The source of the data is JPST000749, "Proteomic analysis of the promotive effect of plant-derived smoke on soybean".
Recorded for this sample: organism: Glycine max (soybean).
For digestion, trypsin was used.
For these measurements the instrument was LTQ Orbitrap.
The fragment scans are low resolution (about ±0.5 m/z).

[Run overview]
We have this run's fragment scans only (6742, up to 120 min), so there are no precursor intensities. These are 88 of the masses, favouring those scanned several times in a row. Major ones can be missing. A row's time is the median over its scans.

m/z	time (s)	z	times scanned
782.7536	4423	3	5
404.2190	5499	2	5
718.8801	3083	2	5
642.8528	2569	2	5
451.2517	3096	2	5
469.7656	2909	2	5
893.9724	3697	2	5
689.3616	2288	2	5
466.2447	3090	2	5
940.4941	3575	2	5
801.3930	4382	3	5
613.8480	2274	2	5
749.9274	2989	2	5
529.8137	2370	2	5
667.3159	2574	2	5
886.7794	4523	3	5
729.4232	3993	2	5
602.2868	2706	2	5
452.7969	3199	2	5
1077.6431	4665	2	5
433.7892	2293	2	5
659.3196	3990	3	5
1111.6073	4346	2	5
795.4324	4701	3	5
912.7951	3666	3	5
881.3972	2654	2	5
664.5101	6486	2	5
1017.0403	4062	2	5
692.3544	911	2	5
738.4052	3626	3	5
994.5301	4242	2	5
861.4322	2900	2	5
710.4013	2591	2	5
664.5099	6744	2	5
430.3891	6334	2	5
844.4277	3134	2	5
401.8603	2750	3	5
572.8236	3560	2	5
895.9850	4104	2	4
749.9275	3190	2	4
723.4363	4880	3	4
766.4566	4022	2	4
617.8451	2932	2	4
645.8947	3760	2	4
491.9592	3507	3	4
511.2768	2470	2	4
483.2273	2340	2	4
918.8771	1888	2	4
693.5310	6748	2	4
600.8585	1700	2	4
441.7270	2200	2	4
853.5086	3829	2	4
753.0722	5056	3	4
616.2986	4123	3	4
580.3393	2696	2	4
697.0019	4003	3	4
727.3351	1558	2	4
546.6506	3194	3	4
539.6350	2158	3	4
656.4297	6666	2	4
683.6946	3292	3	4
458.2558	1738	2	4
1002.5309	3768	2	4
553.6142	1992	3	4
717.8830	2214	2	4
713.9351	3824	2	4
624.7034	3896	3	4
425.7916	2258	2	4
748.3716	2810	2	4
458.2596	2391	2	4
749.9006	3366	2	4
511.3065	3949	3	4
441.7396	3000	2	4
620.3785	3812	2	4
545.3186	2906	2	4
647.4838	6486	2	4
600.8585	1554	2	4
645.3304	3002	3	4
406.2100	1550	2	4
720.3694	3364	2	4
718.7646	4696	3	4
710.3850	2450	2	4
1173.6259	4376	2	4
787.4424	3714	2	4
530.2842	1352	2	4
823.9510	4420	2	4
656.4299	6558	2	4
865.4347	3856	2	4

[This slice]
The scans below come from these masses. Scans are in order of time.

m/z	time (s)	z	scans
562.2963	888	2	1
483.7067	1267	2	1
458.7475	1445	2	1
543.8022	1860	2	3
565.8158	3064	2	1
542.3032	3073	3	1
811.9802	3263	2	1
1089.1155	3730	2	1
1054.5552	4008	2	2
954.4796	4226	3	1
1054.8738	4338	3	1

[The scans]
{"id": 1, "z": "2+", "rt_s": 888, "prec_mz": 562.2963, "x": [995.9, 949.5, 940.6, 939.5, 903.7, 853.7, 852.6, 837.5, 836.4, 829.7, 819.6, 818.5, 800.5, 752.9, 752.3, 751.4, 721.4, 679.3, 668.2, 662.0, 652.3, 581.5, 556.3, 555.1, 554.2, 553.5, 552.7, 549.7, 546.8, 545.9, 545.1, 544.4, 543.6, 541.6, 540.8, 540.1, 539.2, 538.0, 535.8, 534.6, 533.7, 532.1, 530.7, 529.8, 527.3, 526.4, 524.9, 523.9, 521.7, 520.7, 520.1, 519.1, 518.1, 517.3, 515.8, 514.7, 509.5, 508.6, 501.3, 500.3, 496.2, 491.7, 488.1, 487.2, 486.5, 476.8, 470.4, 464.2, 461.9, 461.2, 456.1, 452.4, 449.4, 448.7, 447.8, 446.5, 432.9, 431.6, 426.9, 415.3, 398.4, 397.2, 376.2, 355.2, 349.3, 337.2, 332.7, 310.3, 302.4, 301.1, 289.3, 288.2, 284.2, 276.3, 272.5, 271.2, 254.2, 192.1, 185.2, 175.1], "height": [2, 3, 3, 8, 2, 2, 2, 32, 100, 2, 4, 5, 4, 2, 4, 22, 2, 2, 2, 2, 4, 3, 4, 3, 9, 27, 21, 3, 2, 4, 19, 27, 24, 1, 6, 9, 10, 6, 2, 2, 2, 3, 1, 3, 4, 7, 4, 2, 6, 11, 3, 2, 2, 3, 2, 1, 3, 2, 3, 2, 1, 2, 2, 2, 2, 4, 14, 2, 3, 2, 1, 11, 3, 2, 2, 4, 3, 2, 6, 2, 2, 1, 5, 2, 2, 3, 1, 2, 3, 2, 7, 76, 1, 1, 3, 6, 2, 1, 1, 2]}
Peak labels: 175.1 = y1 +R, 288.2 = y2 +I, 751.4 = y6, 939.5 = y8 +ST, 836.4 = b8, 949.5 = b9 +I, 271.2 = y2-NH3, 254.2 = b3-H2O, 556.3 = a6, 470.4 = y8(2+) or b5, 553.5 = parent-H2O(2+), 554.2 = parent-NH3(2+), 752.3 = y6 M+1, 837.5 = b8 M+1, 940.6 = y8 M+1
Top candidate: ALSTPNHDIR
Confidence in the match: 0.99

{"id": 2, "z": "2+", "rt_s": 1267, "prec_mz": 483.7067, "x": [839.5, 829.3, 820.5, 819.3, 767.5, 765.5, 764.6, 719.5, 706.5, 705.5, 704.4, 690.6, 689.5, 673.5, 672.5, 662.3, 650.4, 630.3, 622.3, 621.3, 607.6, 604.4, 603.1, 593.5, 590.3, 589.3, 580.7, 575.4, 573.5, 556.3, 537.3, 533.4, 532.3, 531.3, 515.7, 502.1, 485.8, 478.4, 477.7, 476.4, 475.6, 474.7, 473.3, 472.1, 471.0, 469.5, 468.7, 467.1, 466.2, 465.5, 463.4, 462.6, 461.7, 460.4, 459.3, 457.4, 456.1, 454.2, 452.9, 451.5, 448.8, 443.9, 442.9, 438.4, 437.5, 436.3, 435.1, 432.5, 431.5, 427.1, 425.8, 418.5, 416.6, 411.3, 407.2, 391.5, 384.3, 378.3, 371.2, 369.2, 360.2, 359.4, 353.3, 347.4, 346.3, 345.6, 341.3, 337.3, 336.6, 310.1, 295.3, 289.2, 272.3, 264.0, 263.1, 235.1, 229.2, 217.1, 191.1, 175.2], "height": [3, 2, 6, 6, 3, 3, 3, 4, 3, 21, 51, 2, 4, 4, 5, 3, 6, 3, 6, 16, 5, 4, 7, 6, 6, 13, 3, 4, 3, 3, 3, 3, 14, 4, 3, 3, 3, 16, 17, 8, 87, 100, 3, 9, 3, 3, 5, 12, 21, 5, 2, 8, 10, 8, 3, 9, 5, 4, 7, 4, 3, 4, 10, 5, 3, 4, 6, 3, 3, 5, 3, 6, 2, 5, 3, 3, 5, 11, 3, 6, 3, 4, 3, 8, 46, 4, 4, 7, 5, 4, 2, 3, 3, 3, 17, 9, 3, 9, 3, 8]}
Peak labels: 175.2 = y1 +R, 289.2 = y2 +N, 346.3 = y3 +G, 532.3 = y4 +W, 589.3 = y5 +G, 704.4 = y6 +D, 263.1 = b2 +FD, 378.3 = b3 +D, 621.3 = b5 +GW, 235.1 = a2, 474.7 = parent-H2O(2+), 533.4 = y4 M+1, 590.3 = y5 M+1, 622.3 = b5 M+1, 705.5 = y6 M+1
Top candidate: FDDGWGNR
Confidence in the match: 0.99

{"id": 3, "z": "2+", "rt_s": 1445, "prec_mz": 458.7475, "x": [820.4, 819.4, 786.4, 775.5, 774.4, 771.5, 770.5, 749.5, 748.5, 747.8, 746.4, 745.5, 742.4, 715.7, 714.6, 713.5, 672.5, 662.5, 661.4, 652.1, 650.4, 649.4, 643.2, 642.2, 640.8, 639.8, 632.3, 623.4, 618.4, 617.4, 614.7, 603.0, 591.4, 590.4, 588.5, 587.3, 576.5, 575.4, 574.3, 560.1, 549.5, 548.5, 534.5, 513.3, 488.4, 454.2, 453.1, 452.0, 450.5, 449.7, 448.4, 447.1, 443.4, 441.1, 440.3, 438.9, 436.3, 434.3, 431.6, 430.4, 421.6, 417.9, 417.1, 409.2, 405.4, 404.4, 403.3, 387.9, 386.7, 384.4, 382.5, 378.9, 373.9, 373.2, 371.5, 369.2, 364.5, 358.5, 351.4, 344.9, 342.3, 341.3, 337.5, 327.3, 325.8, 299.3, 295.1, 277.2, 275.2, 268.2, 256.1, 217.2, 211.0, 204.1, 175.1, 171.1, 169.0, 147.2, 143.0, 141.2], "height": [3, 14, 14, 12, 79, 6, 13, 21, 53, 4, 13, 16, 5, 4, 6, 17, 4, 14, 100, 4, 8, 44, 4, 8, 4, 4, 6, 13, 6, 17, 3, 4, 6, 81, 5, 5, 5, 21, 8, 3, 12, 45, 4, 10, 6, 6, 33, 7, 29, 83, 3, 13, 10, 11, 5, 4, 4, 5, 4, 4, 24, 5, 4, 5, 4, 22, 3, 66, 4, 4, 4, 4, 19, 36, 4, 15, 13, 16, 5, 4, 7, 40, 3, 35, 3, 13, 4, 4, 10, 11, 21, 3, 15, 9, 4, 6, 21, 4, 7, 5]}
Peak labels: 147.2 = y1 +K, 204.1 = y2 +G, 275.2 = y3 +A, 404.4 = y4 +E, 590.4 = y5 +W, 661.4 = y6 +A, 774.4 = y7 +I, 387.9 = y7(2+), 256.1 = b3 +AAI, 327.3 = b4 +A, 513.3 = b5 +W, 713.5 = b7 +EA, 770.5 = b8 +G, 449.7 = parent-H2O(2+), 405.4 = y4 M+1, 591.4 = y5 M+1, 662.5 = y6 M+1, 714.6 = b7 M+1, 771.5 = b8 M+1, 775.5 = y7 M+1
Top candidate: AAIAWEAGK
Confidence in the match: 0.99

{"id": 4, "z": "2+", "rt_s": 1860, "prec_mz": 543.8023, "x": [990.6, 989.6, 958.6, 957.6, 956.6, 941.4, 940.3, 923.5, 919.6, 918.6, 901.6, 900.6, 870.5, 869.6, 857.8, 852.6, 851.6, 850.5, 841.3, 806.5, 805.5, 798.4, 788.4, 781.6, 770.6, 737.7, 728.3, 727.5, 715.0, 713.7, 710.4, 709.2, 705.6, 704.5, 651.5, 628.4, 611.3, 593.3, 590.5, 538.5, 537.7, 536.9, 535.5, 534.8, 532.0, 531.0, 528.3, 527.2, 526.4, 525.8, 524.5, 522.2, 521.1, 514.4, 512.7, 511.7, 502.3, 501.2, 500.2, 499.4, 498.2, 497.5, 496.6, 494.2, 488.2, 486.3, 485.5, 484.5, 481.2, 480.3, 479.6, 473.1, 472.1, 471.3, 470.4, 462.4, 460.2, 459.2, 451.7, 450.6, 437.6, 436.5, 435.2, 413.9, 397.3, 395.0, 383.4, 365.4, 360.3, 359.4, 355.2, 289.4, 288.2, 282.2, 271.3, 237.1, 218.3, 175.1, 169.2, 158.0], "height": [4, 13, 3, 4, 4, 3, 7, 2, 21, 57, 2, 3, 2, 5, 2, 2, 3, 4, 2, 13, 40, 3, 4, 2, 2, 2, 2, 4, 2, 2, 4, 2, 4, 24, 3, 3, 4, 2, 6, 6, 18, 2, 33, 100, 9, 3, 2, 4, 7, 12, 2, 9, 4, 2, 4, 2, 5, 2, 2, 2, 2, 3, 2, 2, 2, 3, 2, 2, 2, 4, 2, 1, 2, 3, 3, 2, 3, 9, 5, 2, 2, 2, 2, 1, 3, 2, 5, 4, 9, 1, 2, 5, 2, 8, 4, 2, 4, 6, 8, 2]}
Peak labels: 218.3 = y2 +AK, 289.4 = y3 +A, 360.3 = y4 +A, 459.2 = y5 +V, 704.5 = y7 +NM, 805.5 = y8 +T, 918.6 = y9 +L, 989.6 = y10 +A, 169.2 = b2 +PA, 282.2 = b3 +L, 383.4 = b4 +T, 628.4 = b6 +NM, 727.5 = b7 +V, 798.4 = b8 +A, 869.6 = b9 +A, 788.4 = y8-NH3, 900.6 = y9-H2O, 365.4 = b4-H2O, 480.3 = b5-NH3, 611.3 = b6-NH3, 710.4 = b7-NH3, 923.5 = b10-NH3, 534.8 = parent-H2O(2+), 460.2 = y5 M+1, 481.2 = b5-NH3 M+1, 705.6 = y7 M+1, 728.3 = b7 M+1, 806.5 = y8 M+1, 870.5 = b9 M+1, 901.6 = y9-H2O M+1, 919.6 = y9 M+1, 990.6 = y10 M+1
Top candidate: PALTNMVAAAK
Confidence in the match: 0.99

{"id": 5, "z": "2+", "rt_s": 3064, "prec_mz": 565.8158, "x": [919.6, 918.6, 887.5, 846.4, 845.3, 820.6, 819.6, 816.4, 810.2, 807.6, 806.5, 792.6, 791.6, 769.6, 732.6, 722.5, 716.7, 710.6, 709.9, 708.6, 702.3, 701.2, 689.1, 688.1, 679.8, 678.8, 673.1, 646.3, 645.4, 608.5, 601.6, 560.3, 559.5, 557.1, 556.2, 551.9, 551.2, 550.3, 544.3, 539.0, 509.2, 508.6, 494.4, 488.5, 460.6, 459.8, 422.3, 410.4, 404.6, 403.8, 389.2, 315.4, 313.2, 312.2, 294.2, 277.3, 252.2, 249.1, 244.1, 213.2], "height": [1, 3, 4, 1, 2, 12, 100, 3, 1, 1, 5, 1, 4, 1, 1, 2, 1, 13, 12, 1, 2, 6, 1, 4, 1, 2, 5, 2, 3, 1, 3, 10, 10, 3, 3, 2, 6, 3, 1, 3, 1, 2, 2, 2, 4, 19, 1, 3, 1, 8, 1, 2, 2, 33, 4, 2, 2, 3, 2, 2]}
Peak labels: 315.4 = y3 +APK, 819.6 = y7, 918.6 = y8 +V, 459.8 = y8(2+), 312.2 = b3 +DPV, 556.2 = b5 +PF, 816.4 = b7 +FL, 887.5 = b8 +A, 294.2 = b3-H2O, 820.6 = y7 M+1, 919.6 = y8 M+1
Top candidate: DPVPFFLAPK
Confidence in the match: 0.99

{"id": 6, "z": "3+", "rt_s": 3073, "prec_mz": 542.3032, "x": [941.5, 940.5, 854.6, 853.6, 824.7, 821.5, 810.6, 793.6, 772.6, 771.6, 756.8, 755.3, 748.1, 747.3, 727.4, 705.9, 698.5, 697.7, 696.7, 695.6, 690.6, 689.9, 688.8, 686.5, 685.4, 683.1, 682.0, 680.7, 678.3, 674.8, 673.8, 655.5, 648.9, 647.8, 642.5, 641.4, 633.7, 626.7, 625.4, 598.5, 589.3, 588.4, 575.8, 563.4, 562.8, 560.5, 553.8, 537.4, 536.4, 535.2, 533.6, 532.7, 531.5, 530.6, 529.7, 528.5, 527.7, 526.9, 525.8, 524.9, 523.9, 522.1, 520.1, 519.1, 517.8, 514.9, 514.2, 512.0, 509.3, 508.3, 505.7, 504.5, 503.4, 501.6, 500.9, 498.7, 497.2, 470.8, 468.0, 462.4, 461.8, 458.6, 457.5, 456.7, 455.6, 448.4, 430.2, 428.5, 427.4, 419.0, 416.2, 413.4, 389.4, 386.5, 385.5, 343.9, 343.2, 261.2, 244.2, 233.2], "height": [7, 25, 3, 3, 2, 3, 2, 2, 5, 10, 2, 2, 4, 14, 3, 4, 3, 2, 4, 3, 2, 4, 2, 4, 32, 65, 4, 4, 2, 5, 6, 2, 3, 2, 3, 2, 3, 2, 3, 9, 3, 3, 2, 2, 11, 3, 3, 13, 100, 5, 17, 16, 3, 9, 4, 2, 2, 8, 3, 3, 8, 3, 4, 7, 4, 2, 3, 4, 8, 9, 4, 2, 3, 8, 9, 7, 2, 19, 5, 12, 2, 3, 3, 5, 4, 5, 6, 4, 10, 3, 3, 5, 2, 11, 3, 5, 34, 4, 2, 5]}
Peak labels: 430.2 = y4, 588.4 = y6 +SA, 685.4 = y7 +P, 343.2 = y7(2+), 683.1 = y13(2+), 261.2 = b2 +LF, 940.5 = b8, 470.8 = b8(2+), 562.8 = b10(2+) +PS, 598.5 = b11(2+) +A, 536.4 = parent-H2O(3+), 686.5 = y7 M+1, 941.5 = b8 M+1
Top candidate: LFPHLFGQPSAALAR
Confidence in the match: 0.99

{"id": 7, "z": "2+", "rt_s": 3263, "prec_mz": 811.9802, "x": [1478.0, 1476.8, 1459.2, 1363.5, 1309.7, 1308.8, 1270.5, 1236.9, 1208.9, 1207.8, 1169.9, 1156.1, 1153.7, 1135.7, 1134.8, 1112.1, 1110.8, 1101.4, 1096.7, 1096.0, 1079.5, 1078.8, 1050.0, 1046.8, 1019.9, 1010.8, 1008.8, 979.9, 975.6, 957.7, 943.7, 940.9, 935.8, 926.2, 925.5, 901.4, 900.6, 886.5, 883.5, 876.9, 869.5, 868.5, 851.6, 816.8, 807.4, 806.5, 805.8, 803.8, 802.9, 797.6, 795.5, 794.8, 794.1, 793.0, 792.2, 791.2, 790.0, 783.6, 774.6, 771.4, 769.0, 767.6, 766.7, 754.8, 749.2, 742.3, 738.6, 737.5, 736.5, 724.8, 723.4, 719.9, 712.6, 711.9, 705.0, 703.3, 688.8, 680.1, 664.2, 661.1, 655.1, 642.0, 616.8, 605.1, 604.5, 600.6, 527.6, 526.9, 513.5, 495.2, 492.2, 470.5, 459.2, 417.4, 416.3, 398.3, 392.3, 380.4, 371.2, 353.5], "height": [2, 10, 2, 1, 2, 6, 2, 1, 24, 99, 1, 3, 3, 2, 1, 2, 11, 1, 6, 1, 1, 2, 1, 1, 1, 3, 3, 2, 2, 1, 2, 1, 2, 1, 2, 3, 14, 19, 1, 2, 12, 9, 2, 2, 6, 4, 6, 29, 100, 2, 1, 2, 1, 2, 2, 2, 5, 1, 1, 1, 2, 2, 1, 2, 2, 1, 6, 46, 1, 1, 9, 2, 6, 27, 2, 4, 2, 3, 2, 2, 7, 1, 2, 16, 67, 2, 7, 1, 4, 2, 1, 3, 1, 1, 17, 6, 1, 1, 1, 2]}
Peak labels: 470.5 = y4, 527.6 = y5 +G, 737.5 = y7 +PI, 900.6 = y8 +Y, 1110.8 = y10 +PL, 1207.8 = y11 +P, 604.5 = y11(2+), 1308.8 = y12 +T, 655.1 = y12(2+), 711.9 = y13(2+) +N, 416.3 = b4, 513.5 = b5 +P, 723.4 = b7 +PL, 886.5 = b8 +Y, 1096.7 = b10 +PI, 1153.7 = b11 +G, 1476.8 = b14 +PLI, 398.3 = b4-H2O, 495.2 = b5-H2O, 868.5 = b8-H2O, 869.5 = b8-NH3, 1078.8 = b10-H2O, 802.9 = parent-H2O(2+), 417.4 = b4 M+1, 738.6 = y7 M+1, 901.4 = y8 M+1, 1208.9 = y11 M+1, 1309.7 = y12 M+1
Top candidate: SINTPPLYPIGPLIK
Confidence in the match: 0.99

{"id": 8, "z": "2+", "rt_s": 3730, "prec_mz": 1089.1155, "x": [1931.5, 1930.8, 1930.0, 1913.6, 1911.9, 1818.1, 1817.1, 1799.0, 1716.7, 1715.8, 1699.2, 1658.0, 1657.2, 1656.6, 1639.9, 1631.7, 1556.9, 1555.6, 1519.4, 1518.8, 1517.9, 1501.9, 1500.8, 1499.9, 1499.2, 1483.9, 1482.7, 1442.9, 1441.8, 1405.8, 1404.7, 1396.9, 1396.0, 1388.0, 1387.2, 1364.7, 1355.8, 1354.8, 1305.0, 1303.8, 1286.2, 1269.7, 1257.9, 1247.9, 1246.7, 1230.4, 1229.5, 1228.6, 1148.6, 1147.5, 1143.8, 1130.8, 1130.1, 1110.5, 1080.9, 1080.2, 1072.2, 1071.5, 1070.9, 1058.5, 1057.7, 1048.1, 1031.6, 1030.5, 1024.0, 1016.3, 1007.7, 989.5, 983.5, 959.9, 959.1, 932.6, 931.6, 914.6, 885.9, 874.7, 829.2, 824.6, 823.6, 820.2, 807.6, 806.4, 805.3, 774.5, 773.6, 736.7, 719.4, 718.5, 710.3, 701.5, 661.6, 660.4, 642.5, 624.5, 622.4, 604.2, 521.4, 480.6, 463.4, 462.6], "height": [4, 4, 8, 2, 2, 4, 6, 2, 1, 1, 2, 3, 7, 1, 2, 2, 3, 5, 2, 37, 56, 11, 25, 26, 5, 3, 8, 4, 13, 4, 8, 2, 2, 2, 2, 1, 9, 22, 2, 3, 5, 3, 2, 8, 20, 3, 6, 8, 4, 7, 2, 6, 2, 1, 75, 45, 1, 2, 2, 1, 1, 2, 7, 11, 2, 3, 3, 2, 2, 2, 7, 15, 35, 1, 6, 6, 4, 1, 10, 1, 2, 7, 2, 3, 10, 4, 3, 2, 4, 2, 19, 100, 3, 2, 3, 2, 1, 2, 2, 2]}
Peak labels: 660.4 = y6, 773.6 = y7 +I, 931.6 = y9 +GT, 1030.5 = y10 +V, 1354.8 = y13 +PNI, 1441.8 = y14 +S, 829.2 = y16(2+) +TN, 959.1 = y18(2+) +FI, 622.4 = b5, 823.6 = b7 +NS, 1246.7 = b11, 1303.8 = b12 +G, 1404.7 = b13 +T, 1517.9 = b14 +I, 1817.1 = b17 +PTT, 1930.0 = b18 +I, 642.5 = y6-H2O, 718.5 = b6-H2O, 719.4 = b6-NH3, 806.4 = b7-NH3, 1499.9 = b14-H2O, 1080.2 = parent-H2O(2+), 661.6 = y6 M+1, 774.5 = y7 M+1, 824.6 = b7 M+1, 932.6 = y9 M+1, 1031.6 = y10 M+1, 1247.9 = b11 M+1, 1305.0 = b12 M+1, 1355.8 = y13 M+1, 1405.8 = b13 M+1, 1442.9 = y14 M+1, 1518.8 = b14 M+1, 1818.1 = b17 M+1, 1930.8 = b18 M+1
Top candidate: FLFITNSPNIVGTIPTTITK
Confidence in the match: 0.99

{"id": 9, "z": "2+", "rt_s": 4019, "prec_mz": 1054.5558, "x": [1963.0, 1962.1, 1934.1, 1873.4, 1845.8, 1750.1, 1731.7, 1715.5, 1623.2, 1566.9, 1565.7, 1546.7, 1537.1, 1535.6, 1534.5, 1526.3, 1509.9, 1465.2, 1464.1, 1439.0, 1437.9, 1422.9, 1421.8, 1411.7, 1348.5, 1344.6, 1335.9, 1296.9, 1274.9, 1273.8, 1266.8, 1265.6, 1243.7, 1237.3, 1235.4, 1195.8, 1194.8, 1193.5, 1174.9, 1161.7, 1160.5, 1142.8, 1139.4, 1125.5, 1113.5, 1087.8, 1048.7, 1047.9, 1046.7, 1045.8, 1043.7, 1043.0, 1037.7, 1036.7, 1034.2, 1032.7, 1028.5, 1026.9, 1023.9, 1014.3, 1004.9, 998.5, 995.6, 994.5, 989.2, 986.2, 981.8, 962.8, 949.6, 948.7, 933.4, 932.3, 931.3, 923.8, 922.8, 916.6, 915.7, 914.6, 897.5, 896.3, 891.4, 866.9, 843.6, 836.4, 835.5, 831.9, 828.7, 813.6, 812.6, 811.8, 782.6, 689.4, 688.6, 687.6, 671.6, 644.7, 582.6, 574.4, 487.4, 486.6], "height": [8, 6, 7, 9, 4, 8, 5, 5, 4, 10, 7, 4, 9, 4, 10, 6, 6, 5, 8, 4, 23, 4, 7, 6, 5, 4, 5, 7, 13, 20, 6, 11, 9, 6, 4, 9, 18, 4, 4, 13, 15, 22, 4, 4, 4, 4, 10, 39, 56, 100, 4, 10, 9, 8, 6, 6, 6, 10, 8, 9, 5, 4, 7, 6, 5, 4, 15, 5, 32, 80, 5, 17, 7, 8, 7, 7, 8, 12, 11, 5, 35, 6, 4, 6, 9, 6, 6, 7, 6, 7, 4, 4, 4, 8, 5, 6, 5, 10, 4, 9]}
Peak labels: 574.4 = y5, 687.6 = y6 +L, 948.7 = y9 +GGF, 1194.8 = y11 +FV, 1265.6 = y12 +A, 1437.9 = y14 +GD, 671.6 = b7, 843.6 = b9 +GD, 914.6 = b10 +A, 1160.5 = b12 +FV, 1421.8 = b15 +GGF, 1750.1 = b18 +LSQ, 1962.1 = b20 +LV, 897.5 = b10-NH3, 1043.7 = b11-H2O, 1142.8 = b12-H2O, 1934.1 = a20, 891.4 = y18(2+) or y8, 1045.8 = parent-H2O(2+), 688.6 = y6 M+1, 915.7 = b10 M+1, 949.6 = y9 M+1, 1161.7 = b12 M+1, 1195.8 = y11 M+1, 1422.9 = b15 M+1, 1439.0 = y14 M+1, 1963.0 = b20 M+1
Top candidate: LVDTNGAGDAFVGGFLSQLVK
Confidence in the match: 0.99

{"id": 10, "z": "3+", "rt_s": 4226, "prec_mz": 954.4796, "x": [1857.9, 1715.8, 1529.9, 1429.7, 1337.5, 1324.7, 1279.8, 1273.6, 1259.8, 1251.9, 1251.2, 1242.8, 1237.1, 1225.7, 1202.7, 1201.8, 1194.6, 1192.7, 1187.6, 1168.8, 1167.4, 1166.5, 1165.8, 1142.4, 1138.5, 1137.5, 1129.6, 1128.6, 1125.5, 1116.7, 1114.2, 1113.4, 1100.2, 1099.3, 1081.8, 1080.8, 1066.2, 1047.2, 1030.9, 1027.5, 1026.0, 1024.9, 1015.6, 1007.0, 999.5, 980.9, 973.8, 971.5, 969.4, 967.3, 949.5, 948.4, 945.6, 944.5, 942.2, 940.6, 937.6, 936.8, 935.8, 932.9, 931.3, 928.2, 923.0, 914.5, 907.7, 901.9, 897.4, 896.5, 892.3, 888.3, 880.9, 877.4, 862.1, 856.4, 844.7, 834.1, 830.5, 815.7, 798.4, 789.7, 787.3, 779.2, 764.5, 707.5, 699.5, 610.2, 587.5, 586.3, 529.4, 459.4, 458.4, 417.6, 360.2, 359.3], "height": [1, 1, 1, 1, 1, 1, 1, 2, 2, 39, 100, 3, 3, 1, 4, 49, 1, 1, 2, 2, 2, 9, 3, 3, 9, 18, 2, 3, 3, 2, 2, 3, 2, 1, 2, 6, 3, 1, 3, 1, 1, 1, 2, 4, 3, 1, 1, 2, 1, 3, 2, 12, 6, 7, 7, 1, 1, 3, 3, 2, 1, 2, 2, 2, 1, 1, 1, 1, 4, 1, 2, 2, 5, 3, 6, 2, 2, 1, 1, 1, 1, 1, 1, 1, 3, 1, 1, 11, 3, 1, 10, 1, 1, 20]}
Peak labels: 359.3 = y3 +PSR, 458.4 = y4 +V, 529.4 = y5 +A, 586.3 = y6 +G, 699.5 = y7 +L, 1137.5 = b20(2+), 1166.5 = b21(2+) +G, 1201.8 = b22(2+) +A, 1251.2 = b23(2+) +V, 1168.8 = b10-H2O, 1128.6 = b20-H2O(2+), 360.2 = y3 M+1, 459.4 = y4 M+1
Top candidate: YIPSNTFSLYDQVLDTTAMLGAVPSR as its M+2 isotope
Confidence in the match: 0.90

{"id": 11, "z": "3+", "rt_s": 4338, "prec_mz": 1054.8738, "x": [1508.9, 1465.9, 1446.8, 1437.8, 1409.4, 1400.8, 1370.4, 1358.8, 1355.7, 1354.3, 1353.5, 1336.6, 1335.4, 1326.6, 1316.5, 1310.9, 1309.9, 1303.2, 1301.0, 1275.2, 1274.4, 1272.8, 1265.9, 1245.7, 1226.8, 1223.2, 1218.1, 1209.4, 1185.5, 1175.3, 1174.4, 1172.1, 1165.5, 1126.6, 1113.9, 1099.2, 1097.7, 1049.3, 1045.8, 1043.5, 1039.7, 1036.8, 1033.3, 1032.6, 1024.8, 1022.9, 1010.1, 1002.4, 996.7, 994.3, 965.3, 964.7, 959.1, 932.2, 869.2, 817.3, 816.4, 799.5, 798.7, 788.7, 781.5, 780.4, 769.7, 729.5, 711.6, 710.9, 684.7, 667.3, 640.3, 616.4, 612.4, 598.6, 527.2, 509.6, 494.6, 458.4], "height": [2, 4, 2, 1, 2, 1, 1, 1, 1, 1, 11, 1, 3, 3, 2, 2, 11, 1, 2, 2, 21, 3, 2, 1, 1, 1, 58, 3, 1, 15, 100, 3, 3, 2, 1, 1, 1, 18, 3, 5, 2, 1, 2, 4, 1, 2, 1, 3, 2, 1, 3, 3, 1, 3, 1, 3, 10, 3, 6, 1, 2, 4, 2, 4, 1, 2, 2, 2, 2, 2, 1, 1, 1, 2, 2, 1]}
Peak labels: 1032.6 = y18(2+), 1174.4 = y21(2+) +PSV, 1218.1 = y22(2+) +S, 1274.4 = y23(2+) +L, 1309.9 = y24(2+) +A, 1353.5 = y25(2+) +S, 964.7 = y26(3+) +W, 1002.4 = y27(3+) +I, 616.4 = b6, 729.5 = b7 +L, 816.4 = b8 +S, 932.2 = b18(2+), 1335.4 = b25(2+), 1049.3 = parent-H2O(3+), 817.3 = b8 M+1
Top candidate: ASIWSALSPSVQQASLHVDSEFQSLFISK
Confidence in the match: 0.99

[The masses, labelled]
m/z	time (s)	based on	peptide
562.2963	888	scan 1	ALSTPNHDIR
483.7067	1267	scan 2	FDDGWGNR
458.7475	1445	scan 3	AAIAWEAGK
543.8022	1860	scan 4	PALTNMVAAAK
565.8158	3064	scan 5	DPVPFFLAPK
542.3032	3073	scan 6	LFPHLFGQPSAALAR
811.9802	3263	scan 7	SINTPPLYPIGPLIK
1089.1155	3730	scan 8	FLFITNSPNIVGTIPTTITK
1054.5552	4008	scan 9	LVDTNGAGDAFVGGFLSQLVK
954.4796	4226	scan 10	YIPSNTFSLYDQVLDTTAMLGAVPSR as its M+2 isotope
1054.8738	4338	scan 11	ASIWSALSPSVQQASLHVDSEFQSLFISK